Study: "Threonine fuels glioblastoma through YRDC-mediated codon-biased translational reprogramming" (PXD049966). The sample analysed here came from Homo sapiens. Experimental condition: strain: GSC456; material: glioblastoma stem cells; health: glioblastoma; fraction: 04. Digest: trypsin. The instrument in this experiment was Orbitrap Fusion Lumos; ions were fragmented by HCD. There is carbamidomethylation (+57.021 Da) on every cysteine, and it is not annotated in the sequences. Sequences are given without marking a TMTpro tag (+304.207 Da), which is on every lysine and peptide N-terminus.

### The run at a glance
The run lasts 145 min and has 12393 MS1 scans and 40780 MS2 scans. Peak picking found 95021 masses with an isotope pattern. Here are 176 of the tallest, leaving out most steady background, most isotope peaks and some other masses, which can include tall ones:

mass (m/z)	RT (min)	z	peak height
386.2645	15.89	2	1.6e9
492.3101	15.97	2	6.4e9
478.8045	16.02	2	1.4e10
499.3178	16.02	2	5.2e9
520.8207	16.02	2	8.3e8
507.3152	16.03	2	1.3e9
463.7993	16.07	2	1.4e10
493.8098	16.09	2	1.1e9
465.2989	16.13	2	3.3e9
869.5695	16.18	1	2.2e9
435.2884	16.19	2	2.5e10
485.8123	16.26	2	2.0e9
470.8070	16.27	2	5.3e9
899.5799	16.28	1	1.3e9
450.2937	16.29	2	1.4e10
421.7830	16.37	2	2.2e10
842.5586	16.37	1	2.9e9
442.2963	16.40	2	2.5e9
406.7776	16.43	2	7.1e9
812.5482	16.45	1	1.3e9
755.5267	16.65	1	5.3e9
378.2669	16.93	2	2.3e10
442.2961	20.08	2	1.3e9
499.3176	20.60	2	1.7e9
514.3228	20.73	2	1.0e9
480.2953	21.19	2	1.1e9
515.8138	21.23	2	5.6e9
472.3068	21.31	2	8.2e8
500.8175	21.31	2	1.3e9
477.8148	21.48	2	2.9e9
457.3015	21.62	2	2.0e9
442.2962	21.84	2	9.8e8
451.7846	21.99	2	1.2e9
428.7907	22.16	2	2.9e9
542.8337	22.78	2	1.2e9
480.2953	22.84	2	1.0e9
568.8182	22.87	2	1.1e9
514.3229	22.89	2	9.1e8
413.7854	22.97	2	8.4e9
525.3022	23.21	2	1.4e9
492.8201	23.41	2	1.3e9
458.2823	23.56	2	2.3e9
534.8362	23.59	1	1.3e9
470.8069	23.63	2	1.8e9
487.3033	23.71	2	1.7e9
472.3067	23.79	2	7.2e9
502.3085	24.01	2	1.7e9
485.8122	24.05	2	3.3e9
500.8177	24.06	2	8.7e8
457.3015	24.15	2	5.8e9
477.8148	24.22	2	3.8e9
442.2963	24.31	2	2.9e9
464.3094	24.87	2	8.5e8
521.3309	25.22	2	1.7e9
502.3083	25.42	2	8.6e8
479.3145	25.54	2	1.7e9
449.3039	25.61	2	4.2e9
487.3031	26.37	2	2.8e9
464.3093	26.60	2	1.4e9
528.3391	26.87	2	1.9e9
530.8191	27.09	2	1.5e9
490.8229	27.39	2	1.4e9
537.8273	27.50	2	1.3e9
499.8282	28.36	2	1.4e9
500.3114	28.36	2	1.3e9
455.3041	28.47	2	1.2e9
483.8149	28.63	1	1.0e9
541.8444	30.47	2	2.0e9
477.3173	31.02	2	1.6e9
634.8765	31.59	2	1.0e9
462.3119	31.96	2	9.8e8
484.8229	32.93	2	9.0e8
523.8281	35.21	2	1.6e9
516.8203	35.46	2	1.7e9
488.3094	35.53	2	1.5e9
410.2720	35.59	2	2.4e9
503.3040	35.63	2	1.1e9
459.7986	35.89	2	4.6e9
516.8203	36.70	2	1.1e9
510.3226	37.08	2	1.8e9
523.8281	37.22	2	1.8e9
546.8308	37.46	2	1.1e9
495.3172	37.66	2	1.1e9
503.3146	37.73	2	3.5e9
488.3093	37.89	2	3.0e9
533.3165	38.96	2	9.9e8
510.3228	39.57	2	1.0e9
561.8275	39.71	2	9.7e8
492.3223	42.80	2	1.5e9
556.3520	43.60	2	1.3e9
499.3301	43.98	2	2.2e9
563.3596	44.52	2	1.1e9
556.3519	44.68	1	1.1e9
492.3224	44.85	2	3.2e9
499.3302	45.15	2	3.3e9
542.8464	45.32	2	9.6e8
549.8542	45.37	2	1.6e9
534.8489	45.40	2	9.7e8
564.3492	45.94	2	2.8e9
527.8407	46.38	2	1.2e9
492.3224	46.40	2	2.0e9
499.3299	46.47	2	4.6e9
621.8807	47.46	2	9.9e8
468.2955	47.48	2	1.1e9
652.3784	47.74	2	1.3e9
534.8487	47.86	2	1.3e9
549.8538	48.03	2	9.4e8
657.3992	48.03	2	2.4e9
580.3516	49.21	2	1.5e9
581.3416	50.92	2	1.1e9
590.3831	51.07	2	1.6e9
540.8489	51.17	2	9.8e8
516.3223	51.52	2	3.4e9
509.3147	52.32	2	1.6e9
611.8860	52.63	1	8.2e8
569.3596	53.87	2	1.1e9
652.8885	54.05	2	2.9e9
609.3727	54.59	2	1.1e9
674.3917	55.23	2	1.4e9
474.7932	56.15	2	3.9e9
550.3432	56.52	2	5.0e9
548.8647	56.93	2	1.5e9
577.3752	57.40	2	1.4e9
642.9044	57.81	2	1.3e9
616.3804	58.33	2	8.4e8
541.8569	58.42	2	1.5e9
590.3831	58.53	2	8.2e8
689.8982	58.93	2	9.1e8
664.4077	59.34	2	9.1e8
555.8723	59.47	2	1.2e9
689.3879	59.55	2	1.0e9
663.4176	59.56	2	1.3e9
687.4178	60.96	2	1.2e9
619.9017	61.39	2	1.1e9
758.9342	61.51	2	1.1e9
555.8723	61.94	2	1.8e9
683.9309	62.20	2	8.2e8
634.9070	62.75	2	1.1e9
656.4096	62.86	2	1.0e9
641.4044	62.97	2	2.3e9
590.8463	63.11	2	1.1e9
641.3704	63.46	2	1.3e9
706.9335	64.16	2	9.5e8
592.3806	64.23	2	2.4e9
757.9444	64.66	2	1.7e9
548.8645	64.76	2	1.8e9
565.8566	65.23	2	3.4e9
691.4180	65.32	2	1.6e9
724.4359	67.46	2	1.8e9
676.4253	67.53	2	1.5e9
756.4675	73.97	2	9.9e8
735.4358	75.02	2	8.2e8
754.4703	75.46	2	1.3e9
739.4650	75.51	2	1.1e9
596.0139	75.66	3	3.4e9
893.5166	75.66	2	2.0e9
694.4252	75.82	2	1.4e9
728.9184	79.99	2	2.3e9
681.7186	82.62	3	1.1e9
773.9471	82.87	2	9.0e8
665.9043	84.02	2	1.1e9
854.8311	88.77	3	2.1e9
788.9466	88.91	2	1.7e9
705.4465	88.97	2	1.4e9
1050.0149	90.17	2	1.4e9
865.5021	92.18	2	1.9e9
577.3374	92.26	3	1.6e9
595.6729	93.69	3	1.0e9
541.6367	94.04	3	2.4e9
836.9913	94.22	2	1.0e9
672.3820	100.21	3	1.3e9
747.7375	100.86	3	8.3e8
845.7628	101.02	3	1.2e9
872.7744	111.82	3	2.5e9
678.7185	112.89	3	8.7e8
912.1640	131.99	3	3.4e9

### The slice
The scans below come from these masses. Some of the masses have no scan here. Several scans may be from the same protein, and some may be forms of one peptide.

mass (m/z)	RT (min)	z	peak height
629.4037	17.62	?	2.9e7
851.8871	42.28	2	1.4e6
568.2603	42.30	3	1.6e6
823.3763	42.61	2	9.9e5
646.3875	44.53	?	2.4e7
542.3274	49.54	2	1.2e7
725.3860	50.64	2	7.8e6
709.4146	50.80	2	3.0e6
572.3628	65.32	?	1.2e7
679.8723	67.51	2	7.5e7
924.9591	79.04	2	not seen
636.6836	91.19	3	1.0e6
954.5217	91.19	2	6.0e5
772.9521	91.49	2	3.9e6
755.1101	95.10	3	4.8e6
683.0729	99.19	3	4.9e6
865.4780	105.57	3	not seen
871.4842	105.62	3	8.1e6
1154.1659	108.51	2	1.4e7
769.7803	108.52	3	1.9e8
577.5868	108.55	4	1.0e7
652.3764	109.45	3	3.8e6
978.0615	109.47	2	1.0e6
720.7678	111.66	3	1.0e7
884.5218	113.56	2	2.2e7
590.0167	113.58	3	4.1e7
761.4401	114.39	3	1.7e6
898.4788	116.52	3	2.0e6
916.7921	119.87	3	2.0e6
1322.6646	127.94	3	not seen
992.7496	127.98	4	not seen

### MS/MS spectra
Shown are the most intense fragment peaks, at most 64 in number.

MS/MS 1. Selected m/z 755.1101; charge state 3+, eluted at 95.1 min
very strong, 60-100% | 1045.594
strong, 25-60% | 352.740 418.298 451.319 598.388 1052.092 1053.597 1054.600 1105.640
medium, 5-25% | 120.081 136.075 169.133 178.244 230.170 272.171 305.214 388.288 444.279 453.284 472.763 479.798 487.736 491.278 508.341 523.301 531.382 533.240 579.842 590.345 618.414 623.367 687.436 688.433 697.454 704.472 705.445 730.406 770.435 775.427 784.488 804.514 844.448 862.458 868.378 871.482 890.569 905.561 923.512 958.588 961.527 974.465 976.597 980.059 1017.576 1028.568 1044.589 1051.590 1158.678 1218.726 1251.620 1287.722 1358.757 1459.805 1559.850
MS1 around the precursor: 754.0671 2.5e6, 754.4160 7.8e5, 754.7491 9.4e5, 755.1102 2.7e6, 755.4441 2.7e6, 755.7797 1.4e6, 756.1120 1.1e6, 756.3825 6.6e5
ID: LLSSVTAELPEDKPR - secure
Source protein: Queuine tRNA-ribosyltransferase accessory subunit 2 (QTRT2, Q9H974)
Peak annotations:
272.171  y2
305.214  cleaved tag
352.740  y3^2
418.298  b1
523.301  y6^2
531.382  b2
579.842  y7^2
618.414  b3
687.436  b4-H2O
704.472  y3
705.445  b4
730.406  y10^2
804.514  b5
871.482  PEDKP internal
905.561  b6
923.512  y14^2
958.588  b7-H2O
976.597  b7
1028.568  y6-NH3
1045.594  y6
1105.640  b8
1158.678  y7
1218.726  b9
1287.722  y8
1358.757  y9
1459.805  y10
1559.850  b12

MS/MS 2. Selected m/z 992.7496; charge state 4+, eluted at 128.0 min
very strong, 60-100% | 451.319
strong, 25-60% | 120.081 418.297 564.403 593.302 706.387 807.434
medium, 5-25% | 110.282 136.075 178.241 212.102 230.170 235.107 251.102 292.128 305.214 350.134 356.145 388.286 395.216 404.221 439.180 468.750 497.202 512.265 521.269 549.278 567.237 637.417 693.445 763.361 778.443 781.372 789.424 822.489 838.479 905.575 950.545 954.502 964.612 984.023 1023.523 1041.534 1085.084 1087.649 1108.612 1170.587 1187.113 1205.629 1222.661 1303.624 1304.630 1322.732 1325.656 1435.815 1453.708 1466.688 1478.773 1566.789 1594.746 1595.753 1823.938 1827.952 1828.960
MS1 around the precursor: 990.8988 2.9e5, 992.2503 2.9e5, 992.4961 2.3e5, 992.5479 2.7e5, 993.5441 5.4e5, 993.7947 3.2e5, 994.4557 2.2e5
ID: GCALTFSFDYQPNPEETLLQQNGTQEEIK via the M+2 peak - probable
Source protein: Queuine tRNA-ribosyltransferase accessory subunit 2 (QTRT2, Q9H974)
Peak annotations:
120.081  imm(F)
136.075  imm(Y)
212.102  PN internal
235.107  FS internal
292.128  YQ internal
305.214  cleaved tag
350.134  SFD internal
356.145  PEE internal
451.319  y1
497.202  FSFD internal
564.403  y2
567.237  PNPEE internal
593.302  b3
693.445  y3
706.387  b4
789.424  b5-H2O
807.434  b5
822.489  y4
950.545  y5
954.502  b6
1023.523  b7-H2O
1041.534  b7
1108.612  y7
1170.587  b8-H2O
1205.629  y8-NH3
1222.661  y8
1303.624  b9
1304.630  b9 iso1
1466.688  b10
1478.773  y10
1594.746  b11
1595.753  b11 iso1

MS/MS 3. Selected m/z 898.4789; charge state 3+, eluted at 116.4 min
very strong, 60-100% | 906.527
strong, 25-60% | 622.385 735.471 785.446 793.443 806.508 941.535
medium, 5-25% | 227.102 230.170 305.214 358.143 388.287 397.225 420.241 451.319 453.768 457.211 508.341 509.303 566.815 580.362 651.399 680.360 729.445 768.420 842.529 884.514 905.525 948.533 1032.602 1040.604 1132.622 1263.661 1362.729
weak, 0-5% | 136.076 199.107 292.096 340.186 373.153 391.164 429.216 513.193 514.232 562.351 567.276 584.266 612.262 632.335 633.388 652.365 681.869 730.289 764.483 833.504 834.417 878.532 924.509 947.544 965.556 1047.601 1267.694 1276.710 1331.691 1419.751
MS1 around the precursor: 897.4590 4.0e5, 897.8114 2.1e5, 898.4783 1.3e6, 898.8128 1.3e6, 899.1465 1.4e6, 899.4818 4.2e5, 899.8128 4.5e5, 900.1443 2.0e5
ID: DM[+15.9949]IILPEMVGSM[+15.9949]VGVYNGK - secure
Source protein: Small ribosomal subunit protein uS19 (RPS15, P62841)
Peak annotations:
136.076  imm(Y)
199.107  PE-CO internal
227.102  PE internal
292.096  GSM[+15.9949] internal
305.214  cleaved tag
340.186  LPE internal
358.143  PEM internal
391.164  VGSM[+15.9949] internal
420.241  b1
451.319  y1
457.211  PEMV internal
508.341  y2
514.232  PEMVG internal
567.276  b2
622.385  y3
652.365  a3
680.360  b3
729.445  b4-CH4SO
768.420  y4-NH3
785.446  y4
793.443  b4
842.529  b5-CH4SO
878.532  a5
884.514  y5
906.527  b5
924.509  y6-NH3
941.535  y6
1040.604  y7
1132.622  b7
1263.661  b8
1267.694  y10-CH4SO
1331.691  y10
1362.729  b9
1419.751  b10

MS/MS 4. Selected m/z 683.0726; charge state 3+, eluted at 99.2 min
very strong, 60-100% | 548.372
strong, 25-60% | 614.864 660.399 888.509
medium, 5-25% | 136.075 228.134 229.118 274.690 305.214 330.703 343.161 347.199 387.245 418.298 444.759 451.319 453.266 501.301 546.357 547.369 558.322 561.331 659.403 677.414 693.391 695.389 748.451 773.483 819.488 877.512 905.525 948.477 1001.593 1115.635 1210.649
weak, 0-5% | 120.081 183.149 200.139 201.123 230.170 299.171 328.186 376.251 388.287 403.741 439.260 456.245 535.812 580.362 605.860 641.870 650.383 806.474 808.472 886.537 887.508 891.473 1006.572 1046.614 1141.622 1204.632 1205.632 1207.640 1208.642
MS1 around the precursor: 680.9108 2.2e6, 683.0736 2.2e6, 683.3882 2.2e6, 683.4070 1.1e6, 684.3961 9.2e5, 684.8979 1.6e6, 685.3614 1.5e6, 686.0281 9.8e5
ID: AGQVLDINLAAEPK - secure
Source protein: Heterogeneous nuclear ribonucleoproteins C1/C2 (HNRNPC, P07910)
Peak annotations:
200.139  QV-CO internal
201.123  LD-CO internal
228.134  QV internal
229.118  LD internal
274.690  y2^2
299.171  NLA internal
305.214  cleaved tag
328.186  VLD internal
343.161  DIN internal
376.251  b1
451.319  y1
456.245  QVLD internal
548.372  y2
561.331  b3
659.403  y3-H2O
660.399  b4
677.414  y3
748.451  y4
773.483  b5
819.488  y5
888.509  b6
1001.593  b7
1046.614  y7
1115.635  b8

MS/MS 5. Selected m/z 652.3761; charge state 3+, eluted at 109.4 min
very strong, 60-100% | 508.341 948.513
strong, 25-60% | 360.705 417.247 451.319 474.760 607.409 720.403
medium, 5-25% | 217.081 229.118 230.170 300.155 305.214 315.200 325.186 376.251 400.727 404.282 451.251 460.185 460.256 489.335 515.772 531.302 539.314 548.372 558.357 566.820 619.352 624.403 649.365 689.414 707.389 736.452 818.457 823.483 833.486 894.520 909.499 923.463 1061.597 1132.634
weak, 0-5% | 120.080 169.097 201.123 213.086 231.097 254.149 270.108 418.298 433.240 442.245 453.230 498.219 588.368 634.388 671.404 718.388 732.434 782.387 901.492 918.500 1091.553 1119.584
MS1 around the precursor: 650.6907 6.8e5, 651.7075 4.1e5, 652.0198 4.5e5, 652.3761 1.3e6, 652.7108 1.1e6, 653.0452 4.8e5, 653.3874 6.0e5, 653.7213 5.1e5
ID: AICALDLASEVGK - secure
Source protein: WD repeat-containing protein 54 (WDR54, Q9H977)
Peak annotations:
201.123  LD-CO internal
217.081  SE internal
229.118  LD internal
300.155  ALD internal
305.214  cleaved tag
376.251  b1
451.319  y1
460.185  CALD internal
489.335  b2
508.341  y2
607.409  y3
649.365  b3
720.403  b4
736.452  y4
823.483  y5
833.486  b5
894.520  y6
948.513  b6
1061.597  b7
1132.634  b8

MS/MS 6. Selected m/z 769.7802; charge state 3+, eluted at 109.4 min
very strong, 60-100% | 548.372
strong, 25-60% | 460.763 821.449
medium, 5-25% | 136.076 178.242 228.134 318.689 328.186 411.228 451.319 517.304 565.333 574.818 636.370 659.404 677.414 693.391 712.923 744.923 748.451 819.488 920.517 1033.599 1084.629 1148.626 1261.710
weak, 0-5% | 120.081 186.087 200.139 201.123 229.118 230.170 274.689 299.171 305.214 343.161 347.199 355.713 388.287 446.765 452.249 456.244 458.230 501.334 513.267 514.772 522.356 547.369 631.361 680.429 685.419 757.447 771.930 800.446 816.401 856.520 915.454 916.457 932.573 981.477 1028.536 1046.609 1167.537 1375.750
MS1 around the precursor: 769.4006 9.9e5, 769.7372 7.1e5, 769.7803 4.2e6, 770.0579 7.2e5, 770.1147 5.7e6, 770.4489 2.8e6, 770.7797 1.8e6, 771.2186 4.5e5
Relative to scan 4, the neutral mass is about 260.12 Da heavier. Shared peaks include scan 4's y1, y2, y2^2, y3, y4, y5 and y7. Moved by the same mass: that scan's b1 to 636.370 (b3 here), b3 to 821.449 (b5 here), b4 to 920.517 (b6 here), b5 to 1033.599 (b7 here), b6 to 1148.626 (b8 here).
ID: M[+15.9949]IAGQVLDINLAAEPK - secure
Source protein: Heterogeneous nuclear ribonucleoproteins C1/C2 (HNRNPC, P07910)
Peak annotations:
186.087  GQ internal
200.139  QV-CO internal
201.123  LD-CO internal
228.134  QV internal
229.118  LD internal
274.689  y2^2
299.171  NLA internal
305.214  cleaved tag
328.186  VLD internal
343.161  DIN internal
451.319  y1
452.249  b1
456.244  QVLD internal
501.334  b2-CH4SO
548.372  y2
565.333  b2
636.370  b3
659.404  y3-H2O
677.414  y3
693.391  b4
748.451  y4
757.447  b5-CH4SO
819.488  y5
821.449  b5
856.520  b6-CH4SO
920.517  b6
932.573  y6
1033.599  b7
1046.609  y7
1084.629  b8-CH4SO
1148.626  b8
1261.710  b9
1375.750  b10

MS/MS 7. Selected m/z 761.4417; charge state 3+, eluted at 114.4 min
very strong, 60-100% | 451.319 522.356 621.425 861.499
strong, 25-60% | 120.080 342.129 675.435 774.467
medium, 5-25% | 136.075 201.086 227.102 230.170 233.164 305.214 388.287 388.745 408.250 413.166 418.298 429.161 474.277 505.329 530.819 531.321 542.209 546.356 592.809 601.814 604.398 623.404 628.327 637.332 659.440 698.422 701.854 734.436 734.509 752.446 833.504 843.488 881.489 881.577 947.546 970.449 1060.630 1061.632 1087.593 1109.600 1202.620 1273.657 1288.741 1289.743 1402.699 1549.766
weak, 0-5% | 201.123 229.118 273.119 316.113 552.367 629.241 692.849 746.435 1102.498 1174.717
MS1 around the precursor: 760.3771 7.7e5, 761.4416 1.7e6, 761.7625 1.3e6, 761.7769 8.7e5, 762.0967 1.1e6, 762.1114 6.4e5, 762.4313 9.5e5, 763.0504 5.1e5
ID: SLVATGNLLDLEETAK - secure
Source protein: Low density lipoprotein receptor adapter protein 1 (LDLRAP1, Q5SW96)
Peak annotations:
273.119  TGN internal
305.214  cleaved tag
451.319  y1
505.329  b2
522.356  y2
604.398  b3
623.404  y3
675.435  b4
734.436  y4-H2O
752.446  y4
833.504  b6
881.489  y5
947.546  b7
1060.630  b8
1061.632  b8 iso1
1109.600  y7
1288.741  b10
1289.743  b10 iso1
Likely co-fragmented peptide: LQLDSPEDAEFIVAK/3 at m/z 761.76, with b2 546.356, y3 621.425, b3 659.440, y4 734.509, b4 774.467, b5 861.499, y5 881.577, b7 1087.593, b8 1202.620, b9 1273.657, b10 1402.699, b11 1549.766

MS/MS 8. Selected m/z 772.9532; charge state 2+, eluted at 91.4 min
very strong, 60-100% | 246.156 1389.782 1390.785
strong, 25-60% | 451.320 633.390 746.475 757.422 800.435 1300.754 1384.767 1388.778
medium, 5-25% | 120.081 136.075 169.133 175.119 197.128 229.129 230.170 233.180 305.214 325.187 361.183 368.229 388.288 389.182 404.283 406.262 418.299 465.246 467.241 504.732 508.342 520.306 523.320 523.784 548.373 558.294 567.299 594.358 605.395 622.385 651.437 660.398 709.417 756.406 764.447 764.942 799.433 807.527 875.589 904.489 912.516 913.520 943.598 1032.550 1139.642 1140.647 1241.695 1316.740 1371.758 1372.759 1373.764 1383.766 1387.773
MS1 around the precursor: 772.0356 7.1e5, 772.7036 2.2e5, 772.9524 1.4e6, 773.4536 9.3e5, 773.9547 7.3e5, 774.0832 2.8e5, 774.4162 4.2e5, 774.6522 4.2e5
ID: TNIIPVIEDAR - probable / TNIIPVLEDAR - outside chance
Source protein: rRNA 2'-O-methyltransferase fibrillarin (FBL, P22087) (or a close relative)
Peak annotations for the first candidate:
175.119  y1
229.129  y2-NH3
246.156  y2
305.214  cleaved tag
361.183  y3
406.262  b1
520.306  b2
605.395  a3
633.390  b3
746.475  b4
799.433  y7
912.516  y8
1139.642  y10

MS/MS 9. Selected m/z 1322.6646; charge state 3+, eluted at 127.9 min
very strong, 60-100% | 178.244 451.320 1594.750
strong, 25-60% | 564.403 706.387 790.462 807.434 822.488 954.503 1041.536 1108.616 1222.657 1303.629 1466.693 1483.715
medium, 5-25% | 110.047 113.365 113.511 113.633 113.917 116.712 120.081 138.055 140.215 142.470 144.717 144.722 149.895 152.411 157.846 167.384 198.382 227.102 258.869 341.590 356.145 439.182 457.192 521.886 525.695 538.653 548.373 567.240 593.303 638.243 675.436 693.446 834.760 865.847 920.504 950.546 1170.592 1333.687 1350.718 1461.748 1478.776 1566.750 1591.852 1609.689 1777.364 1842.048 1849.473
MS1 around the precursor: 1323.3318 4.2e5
ID: GCALTFSFDYQPNPEETLLQQNGTQEEIK - secure
Source protein: Queuine tRNA-ribosyltransferase accessory subunit 2 (QTRT2, Q9H974)
Peak annotations:
120.081  imm(F)
227.102  PE internal
356.145  PEE internal
451.320  y1
457.192  PEET internal
564.403  y2
567.240  PNPEE internal
593.303  b3
675.436  y3-H2O
693.446  y3
706.387  b4
807.434  b5
822.488  y4
950.546  y5
954.503  b6
1041.536  b7
1108.616  y7
1170.592  b8-H2O
1222.657  y8
1303.629  b9
1333.687  y9-NH3
1350.718  y9
1461.748  y10-NH3
1466.693  b10
1478.776  y10
1566.750  a11
1591.852  y11
1594.750  b11

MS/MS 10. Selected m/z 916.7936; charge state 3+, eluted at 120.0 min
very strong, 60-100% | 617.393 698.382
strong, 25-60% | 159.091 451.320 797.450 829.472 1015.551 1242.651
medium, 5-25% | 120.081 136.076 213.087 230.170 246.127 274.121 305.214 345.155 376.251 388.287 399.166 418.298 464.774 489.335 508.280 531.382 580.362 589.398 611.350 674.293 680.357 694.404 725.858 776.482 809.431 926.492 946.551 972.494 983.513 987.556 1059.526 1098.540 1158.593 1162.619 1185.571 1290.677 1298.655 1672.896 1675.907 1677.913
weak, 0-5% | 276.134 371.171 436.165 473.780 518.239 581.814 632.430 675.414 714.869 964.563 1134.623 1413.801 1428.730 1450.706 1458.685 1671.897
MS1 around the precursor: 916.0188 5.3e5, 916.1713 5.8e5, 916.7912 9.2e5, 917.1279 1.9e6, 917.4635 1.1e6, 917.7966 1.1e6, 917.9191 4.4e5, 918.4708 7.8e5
ID: ALQPDWFQCLSDGEVSCK - secure
Source protein: Queuine tRNA-ribosyltransferase accessory subunit 2 (QTRT2, Q9H974)
Peak annotations:
120.081  imm(F)
159.091  imm(W)
213.087  PD internal
246.127  CL-CO internal
274.121  CL internal
276.134  FQ internal
305.214  cleaved tag
376.251  b1
399.166  PDW internal
436.165  FQC internal
451.320  y1
489.335  b2
589.398  a3
611.350  y2
617.393  b3
674.293  PDWFQ internal
698.382  y3
797.450  y4
829.472  b5
926.492  y5
983.513  y6
987.556  a6
1015.551  b6
1098.540  y7
1134.623  a7
1162.619  b7
1185.571  y8
1290.677  b8
1298.655  y9
1450.706  b9
1458.685  y10

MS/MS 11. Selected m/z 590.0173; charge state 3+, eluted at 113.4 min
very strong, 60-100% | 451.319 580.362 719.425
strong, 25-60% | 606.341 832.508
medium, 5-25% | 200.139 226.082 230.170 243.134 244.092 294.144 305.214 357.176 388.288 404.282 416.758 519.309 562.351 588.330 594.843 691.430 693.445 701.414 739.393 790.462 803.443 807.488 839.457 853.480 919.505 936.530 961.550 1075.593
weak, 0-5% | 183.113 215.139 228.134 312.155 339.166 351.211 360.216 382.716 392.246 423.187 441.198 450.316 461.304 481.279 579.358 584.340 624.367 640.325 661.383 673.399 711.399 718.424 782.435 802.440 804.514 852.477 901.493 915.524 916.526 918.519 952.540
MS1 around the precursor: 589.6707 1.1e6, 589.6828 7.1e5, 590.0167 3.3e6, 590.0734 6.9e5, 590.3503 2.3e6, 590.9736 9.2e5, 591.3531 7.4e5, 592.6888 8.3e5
ID: VDSLLENLEK - secure
Source protein: Heterogeneous nuclear ribonucleoproteins C1/C2 (HNRNPC, P07910) (or a close relative)
Peak annotations:
200.139  NL-CO internal
215.139  LE-CO internal
226.082  EN-H2O internal
228.134  NL internal
243.134  LE internal
244.092  EN internal
305.214  cleaved tag
339.166  LEN-H2O internal
357.176  LEN internal
404.282  b1
451.319  y1
519.309  b2
562.351  y2-H2O
580.362  y2
584.340  precursor-NH3^3
588.330  b3-H2O
606.341  b3
691.430  a4
693.445  y3
701.414  b4-H2O
719.425  b4
790.462  y4-NH3
804.514  a5
807.488  y4
832.508  b5
918.519  y5-H2O
919.505  y5-NH3
936.530  y5
961.550  b6
1075.593  b7

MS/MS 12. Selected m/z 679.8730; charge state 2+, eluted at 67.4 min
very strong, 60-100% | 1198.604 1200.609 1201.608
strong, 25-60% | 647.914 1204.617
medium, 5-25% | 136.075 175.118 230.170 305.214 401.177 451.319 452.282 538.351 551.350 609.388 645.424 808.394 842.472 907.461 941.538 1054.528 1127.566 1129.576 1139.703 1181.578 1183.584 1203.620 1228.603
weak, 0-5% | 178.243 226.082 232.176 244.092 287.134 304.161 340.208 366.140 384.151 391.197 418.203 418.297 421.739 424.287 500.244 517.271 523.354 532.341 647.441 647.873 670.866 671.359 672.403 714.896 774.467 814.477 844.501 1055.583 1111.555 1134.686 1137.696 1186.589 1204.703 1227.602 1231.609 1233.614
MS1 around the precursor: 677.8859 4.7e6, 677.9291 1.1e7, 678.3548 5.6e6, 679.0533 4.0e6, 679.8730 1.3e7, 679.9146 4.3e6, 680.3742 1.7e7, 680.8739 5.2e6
ID: FVQYVNER - secure
Source protein: Heterogeneous nuclear ribonucleoproteins C1/C2 (HNRNPC, P07910)
Peak annotations:
136.075  imm(Y)
175.118  y1
287.134  y2-NH3
304.161  y2
305.214  cleaved tag
401.177  y3-NH3
418.203  y3
424.287  a1
452.282  b1
500.244  y4-NH3
517.271  y4
523.354  a2
551.350  b2
670.866  precursor-H2O^2
671.359  precursor-NH3^2
808.394  y6
814.477  a4
842.472  b4
907.461  y7
941.538  b5
1055.583  b6

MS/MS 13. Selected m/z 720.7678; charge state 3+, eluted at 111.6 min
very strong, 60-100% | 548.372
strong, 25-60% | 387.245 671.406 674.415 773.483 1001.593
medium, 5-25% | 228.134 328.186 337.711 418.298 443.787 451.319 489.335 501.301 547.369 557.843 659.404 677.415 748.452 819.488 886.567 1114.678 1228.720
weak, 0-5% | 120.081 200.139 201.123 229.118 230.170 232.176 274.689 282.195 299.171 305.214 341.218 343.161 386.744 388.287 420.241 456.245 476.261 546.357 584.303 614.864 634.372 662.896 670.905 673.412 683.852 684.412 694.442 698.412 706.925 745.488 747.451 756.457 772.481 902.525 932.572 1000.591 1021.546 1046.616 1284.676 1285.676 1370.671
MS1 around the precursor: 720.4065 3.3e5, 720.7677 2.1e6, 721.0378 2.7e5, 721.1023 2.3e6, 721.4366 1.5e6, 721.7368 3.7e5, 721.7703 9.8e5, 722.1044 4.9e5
Against scan 4, this peptide measures about 113.09 Da heavier. Recurring here: that scan's y1, y2, y2^2, y3, y4, y5 and y7. Moved by the same mass: scan 4's b1 to 489.335 (b2 here), b3 to 674.415 (b4 here), b4 to 773.483 (b5 here), b5 to 886.567 (b6 here), b6 to 1001.593 (b7 here).
ID: IAGQVLDINLAAEPK - secure
Source protein: Heterogeneous nuclear ribonucleoproteins C1/C2 (HNRNPC, P07910)
Peak annotations:
200.139  QV-CO internal
201.123  LD-CO internal
228.134  QV internal
229.118  LD internal
274.689  y2^2
299.171  NLA internal
305.214  cleaved tag
328.186  VLD internal
341.218  QVL internal
343.161  DIN internal
418.298  b1
451.319  y1
456.245  QVLD internal
489.335  b2
546.357  b3
548.372  y2
659.404  y3-H2O
674.415  b4
677.415  y3
745.488  a5
748.452  y4
756.457  b5-NH3
773.483  b5
819.488  y5
886.567  b6
932.572  y6
1001.593  b7
1046.616  y7
1114.678  b8
1228.720  b9

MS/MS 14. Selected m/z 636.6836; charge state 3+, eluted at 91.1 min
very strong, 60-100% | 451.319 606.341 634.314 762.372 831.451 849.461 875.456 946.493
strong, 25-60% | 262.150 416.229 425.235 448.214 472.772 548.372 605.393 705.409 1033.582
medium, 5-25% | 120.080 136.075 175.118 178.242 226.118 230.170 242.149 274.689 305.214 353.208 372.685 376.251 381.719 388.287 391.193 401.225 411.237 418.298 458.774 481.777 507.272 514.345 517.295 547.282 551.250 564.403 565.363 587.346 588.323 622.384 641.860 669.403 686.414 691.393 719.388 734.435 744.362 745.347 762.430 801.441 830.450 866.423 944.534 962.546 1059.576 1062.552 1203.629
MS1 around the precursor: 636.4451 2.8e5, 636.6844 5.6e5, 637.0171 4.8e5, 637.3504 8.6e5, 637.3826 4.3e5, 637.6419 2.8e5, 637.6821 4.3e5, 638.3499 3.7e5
ID: SDVVGSLALQSVGESR - secure
Source protein: NGFI-A-binding protein 1 (NAB1, Q13506)
Peak annotations:
175.118  y1
242.149  LQ internal
262.150  y2
305.214  cleaved tag
372.685  y7-H2O^2
391.193  y3
448.214  y4
507.272  b2
547.282  y5
606.341  b3
634.314  y6
705.409  b4
734.435  a5
744.362  y7-H2O
745.347  y7-NH3
762.372  y7
762.430  b5
831.451  b6-H2O
849.461  b6
875.456  y8
944.534  b7-H2O
946.493  y9
962.546  b7
1033.582  b8
1059.576  y10
1203.629  y12

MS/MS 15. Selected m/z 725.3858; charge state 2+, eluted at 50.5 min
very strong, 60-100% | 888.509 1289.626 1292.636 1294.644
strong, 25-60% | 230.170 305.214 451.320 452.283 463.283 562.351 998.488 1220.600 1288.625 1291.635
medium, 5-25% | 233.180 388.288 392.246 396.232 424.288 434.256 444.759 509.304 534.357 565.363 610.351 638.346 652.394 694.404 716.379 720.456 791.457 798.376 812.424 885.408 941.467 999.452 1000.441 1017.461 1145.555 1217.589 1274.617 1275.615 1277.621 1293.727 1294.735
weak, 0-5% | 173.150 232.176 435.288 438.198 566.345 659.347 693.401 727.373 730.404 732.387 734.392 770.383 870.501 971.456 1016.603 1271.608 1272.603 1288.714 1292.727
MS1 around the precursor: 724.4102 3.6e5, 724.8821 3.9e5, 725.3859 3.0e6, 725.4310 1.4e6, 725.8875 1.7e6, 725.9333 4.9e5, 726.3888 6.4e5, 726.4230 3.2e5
ID: FGECSNK - secure
Source protein: Cleavage and polyadenylation specificity factor subunit 4 (CPSF4, O95639)
Peak annotations:
305.214  cleaved tag
424.288  a1
451.320  y1
452.283  b1
509.304  b2
565.363  y2
610.351  a3
638.346  b3
652.394  y3
716.379  precursor-H2O^2
770.383  a4
798.376  b4
812.424  y4
885.408  b5
941.467  y5
971.456  a6
998.488  y6
999.452  b6

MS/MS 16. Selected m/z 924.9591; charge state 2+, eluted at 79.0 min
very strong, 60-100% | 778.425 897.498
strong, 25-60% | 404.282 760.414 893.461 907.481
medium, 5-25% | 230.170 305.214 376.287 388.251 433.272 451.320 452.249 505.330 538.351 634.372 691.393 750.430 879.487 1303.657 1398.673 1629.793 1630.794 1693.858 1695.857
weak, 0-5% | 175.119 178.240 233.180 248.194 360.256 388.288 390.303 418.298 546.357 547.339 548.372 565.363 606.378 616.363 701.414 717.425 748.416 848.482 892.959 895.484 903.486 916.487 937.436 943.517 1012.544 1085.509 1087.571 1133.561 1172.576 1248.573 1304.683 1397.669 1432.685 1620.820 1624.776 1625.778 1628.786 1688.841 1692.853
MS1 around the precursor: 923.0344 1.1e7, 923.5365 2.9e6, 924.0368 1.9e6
ID: M[+15.9949]PECYFYSK - probable
Source protein: Cleavage and polyadenylation specificity factor subunit 4 (CPSF4, O95639) (or a close relative)
Peak annotations:
305.214  cleaved tag
451.320  y1
452.249  b1
538.351  y2
701.414  y3
848.482  y4
892.959  precursor-CH4SO^2
937.436  b5-CH4SO
1397.669  y8

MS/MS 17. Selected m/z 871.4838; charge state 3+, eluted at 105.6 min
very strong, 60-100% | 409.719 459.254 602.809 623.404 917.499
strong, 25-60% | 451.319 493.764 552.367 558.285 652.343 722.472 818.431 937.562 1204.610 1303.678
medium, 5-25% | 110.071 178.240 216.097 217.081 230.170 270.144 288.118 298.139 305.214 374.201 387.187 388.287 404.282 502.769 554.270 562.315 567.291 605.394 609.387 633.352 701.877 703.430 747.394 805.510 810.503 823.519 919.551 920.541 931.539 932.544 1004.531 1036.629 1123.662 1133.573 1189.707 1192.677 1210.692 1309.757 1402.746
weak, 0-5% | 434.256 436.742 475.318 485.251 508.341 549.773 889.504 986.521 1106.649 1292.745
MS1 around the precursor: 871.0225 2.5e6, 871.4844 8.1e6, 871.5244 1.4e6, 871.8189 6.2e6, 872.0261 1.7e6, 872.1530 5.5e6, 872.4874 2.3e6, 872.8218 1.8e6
ID: EQANAVSEAVVSSVNTVATK - secure
Source protein: Gamma-synuclein (SNCG, O76070)
Peak annotations:
216.097  NT internal
217.081  SE internal
288.118  SEA internal
305.214  cleaved tag
387.187  AVSE internal
434.256  b1
451.319  y1
552.367  y2
562.315  b2
605.394  y3-H2O
623.404  y3
633.352  b3
722.472  y4
747.394  b4
805.510  y5-H2O
818.431  b5
823.519  y5
889.504  a6
917.499  b6
919.551  y6-H2O
920.541  y6-NH3
937.562  y6
986.521  b7-H2O
1004.531  b7
1036.629  y7
1123.662  y8
1133.573  b8
1192.677  y9-H2O
1204.610  b9
1210.692  y9
1292.745  y10-NH3
1303.678  b10
1309.757  y10
1402.746  b11

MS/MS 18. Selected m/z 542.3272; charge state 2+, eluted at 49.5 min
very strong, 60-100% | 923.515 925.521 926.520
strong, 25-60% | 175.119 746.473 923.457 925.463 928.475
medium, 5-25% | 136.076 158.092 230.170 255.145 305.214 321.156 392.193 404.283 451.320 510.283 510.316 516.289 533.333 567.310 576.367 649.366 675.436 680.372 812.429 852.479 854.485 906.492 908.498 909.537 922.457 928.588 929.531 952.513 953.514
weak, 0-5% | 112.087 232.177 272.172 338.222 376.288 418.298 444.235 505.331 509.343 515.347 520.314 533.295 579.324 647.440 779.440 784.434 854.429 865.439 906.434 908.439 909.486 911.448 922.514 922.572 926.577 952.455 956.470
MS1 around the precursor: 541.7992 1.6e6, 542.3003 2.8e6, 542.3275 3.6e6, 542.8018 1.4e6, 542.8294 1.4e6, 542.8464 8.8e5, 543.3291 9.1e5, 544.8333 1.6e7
ID: LSAGLYR - probable
Source protein: NGFI-A-binding protein 1 (NAB1, Q13506)
Peak annotations:
112.087  imm(R-NH3)
136.076  imm(Y)
158.092  y1-NH3
175.119  y1
305.214  cleaved tag
321.156  y2-NH3
418.298  b1
505.331  b2
576.367  b3
579.324  y5
746.473  b5
909.537  b6

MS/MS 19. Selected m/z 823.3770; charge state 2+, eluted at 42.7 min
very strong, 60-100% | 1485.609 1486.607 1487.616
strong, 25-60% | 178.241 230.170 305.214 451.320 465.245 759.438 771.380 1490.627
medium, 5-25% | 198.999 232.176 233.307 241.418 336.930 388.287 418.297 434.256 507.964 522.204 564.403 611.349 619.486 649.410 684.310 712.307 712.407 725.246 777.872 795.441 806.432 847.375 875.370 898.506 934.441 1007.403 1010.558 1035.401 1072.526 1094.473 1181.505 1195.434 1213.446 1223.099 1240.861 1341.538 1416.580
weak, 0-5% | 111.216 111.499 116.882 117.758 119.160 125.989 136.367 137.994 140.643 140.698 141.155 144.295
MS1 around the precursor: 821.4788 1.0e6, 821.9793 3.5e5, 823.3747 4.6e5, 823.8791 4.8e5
ID: CSCYCCK - secure
Source protein: Queuine tRNA-ribosyltransferase accessory subunit 2 (QTRT2, Q9H974)
Peak annotations:
305.214  cleaved tag
451.320  y1
465.245  b1
611.349  y2
684.310  a3
712.307  b3
771.380  y3
847.375  a4
875.370  b4
934.441  y4
1007.403  a5
1035.401  b5
1094.473  y5
1181.505  y6
1195.434  b6

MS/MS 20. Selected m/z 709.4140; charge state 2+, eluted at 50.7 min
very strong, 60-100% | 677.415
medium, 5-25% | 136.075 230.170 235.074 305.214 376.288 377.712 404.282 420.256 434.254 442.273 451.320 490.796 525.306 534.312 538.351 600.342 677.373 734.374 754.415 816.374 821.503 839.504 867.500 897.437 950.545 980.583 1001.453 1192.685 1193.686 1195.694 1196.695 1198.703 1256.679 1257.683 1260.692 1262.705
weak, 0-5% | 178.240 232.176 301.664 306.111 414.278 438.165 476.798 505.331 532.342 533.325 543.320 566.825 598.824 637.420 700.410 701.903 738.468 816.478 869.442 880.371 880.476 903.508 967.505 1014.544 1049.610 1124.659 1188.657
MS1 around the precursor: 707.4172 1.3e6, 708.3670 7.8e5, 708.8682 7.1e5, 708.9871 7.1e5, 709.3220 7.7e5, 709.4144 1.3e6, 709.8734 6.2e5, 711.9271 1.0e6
ID: VEM[+15.9949]TVSK - secure
Source protein: Queuine tRNA-ribosyltransferase accessory subunit 2 (QTRT2, Q9H974)
Peak annotations:
305.214  cleaved tag
376.288  a1
404.282  b1
434.254  y5-H2O^2
451.320  y1
505.331  a2
533.325  b2
538.351  y2
637.420  y3
677.415  precursor-CH4SO^2
700.410  precursor-H2O^2
738.468  y4
816.478  b5-CH4SO
821.503  y5-CH4SO
867.500  y5-H2O
880.476  b5
903.508  b6-CH4SO
950.545  y6-CH4SO
967.505  b6
1014.544  y6

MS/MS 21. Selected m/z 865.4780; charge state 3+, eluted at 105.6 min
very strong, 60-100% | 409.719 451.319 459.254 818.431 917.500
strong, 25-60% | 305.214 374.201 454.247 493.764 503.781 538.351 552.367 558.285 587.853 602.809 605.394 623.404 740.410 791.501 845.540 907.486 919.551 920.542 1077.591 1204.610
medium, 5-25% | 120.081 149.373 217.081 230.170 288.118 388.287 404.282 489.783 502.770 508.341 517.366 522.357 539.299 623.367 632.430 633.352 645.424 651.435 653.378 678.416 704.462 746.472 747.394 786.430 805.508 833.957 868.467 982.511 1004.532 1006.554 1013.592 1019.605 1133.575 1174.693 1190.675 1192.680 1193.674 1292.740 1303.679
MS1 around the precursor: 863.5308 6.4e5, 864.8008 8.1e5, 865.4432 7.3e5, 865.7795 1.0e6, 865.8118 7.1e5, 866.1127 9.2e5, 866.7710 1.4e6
ID: EQANAVSEAVVSSVNT[-18.0106]VATK - uncertain
Source protein: Gamma-synuclein (SNCG, O76070), if the peptide is right
Peak annotations:
288.118  SEA internal
305.214  cleaved tag
451.319  y1
552.367  y2
605.394  y3-H2O
623.404  y3
633.352  b3
704.462  y4-H2O
747.394  b4
805.508  y5
818.431  b5
917.500  b6
919.551  y6
1004.532  b7
1133.575  b8
1192.680  y9
1193.674  y9 iso1
1204.610  b9
1303.679  b10

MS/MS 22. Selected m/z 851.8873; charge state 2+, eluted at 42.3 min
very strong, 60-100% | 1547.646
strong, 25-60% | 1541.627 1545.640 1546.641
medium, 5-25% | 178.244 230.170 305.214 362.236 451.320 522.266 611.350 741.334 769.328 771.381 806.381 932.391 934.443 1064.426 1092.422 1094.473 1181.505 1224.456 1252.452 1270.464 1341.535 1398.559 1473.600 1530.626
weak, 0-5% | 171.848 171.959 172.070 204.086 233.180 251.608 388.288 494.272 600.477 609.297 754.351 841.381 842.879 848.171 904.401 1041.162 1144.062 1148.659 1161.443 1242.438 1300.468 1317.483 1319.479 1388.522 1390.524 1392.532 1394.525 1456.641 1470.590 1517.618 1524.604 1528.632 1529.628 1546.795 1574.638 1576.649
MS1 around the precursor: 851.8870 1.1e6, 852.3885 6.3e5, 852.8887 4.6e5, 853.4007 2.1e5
Compared with scan 19, the neutral mass is about 57.02 Da heavier. The peaks in common include scan 19's y1, y2, y3, y4, y5 and y6. Shifted by that mass: that scan's b1 to 522.266 (b2 here), b3 to 769.328 (b4 here), b4 to 932.391 (b5 here), b5 to 1092.422 (b6 here), b6 to 1252.452 (b7 here).
ID: GCSCYCCK - secure
Source protein: Queuine tRNA-ribosyltransferase accessory subunit 2 (QTRT2, Q9H974)
Peak annotations:
305.214  cleaved tag
362.236  b1
451.320  y1
494.272  a2
522.266  b2
609.297  b3
611.350  y2
741.334  a4
754.351  y3-NH3
769.328  b4
771.381  y3
842.879  precursor-H2O^2
904.401  a5
932.391  b5
934.443  y4
1064.426  a6
1092.422  b6
1094.473  y5
1181.505  y6
1224.456  a7
1252.452  b7
1341.535  y7

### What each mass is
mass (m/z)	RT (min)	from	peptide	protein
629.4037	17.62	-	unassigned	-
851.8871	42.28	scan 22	GCSCYCCK	QTRT2
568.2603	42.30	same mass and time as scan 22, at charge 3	GCSCYCCK	QTRT2
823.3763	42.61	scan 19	CSCYCCK	QTRT2
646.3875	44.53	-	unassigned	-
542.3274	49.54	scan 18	LSAGLYR	NAB1
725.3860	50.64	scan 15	FGECSNK	CPSF4
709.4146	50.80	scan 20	VEM[+15.9949]TVSK	QTRT2
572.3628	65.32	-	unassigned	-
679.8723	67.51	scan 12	FVQYVNER	HNRNPC
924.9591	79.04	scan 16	M[+15.9949]PECYFYSK	CPSF4 (or a close relative)
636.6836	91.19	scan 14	SDVVGSLALQSVGESR	NAB1
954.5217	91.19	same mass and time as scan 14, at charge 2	SDVVGSLALQSVGESR	NAB1
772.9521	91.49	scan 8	TNIIPVIEDAR	FBL (or a close relative)
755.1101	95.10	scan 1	LLSSVTAELPEDKPR	QTRT2
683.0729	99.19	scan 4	AGQVLDINLAAEPK	HNRNPC
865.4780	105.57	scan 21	EQANAVSEAVVSSVNT[-18.0106]VATK (only a guess)	SNCG, if the peptide is right
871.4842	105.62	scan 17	EQANAVSEAVVSSVNTVATK	SNCG
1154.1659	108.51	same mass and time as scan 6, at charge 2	M[+15.9949]IAGQVLDINLAAEPK	HNRNPC
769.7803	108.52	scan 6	M[+15.9949]IAGQVLDINLAAEPK	HNRNPC
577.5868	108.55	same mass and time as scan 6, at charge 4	M[+15.9949]IAGQVLDINLAAEPK	HNRNPC
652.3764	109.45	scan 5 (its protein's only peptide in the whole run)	AICALDLASEVGK	WDR54 (rests on one peptide)
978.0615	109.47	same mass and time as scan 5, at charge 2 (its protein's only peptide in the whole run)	AICALDLASEVGK	WDR54 (rests on one peptide)
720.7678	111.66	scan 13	IAGQVLDINLAAEPK	HNRNPC
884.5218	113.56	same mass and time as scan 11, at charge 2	VDSLLENLEK	HNRNPC (or a close relative)
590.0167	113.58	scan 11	VDSLLENLEK	HNRNPC (or a close relative)
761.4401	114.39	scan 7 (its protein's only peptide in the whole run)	SLVATGNLLDLEETAK	LDLRAP1 (rests on one peptide)
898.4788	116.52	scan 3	DM[+15.9949]IILPEMVGSM[+15.9949]VGVYNGK	RPS15
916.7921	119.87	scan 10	ALQPDWFQCLSDGEVSCK	QTRT2
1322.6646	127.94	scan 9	GCALTFSFDYQPNPEETLLQQNGTQEEIK	QTRT2
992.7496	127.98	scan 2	GCALTFSFDYQPNPEETLLQQNGTQEEIK via the M+2 peak	QTRT2

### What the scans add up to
- Scans 1, 2, 9, 10, 19, 20 and 22: 6 peptides of Queuine tRNA-ribosyltransferase accessory subunit 2 (QTRT2, Q9H974). These scans cover residues 122-128, 135-152, 235-249, 283-311 and 350-357 of its 415 residues.
- Scans 4, 6, 11, 12 and 13: 5 peptides of Heterogeneous nuclear ribonucleoproteins C1/C2 (HNRNPC, P07910). These scans cover residues 54-61, 74-89 and 207-216 of its 306 residues. 1 of the peptides could also come from a close relative.
- Scans 14 and 18: 2 peptides of NGFI-A-binding protein 1 (NAB1, Q13506). These scans cover residues 144-159 and 394-400 of its 487 residues.
- Scans 15 and 16: 2 peptides of Cleavage and polyadenylation specificity factor subunit 4 (CPSF4, O95639). These scans cover residues 93-108 of its 269 residues. 1 of the peptides could also come from a close relative.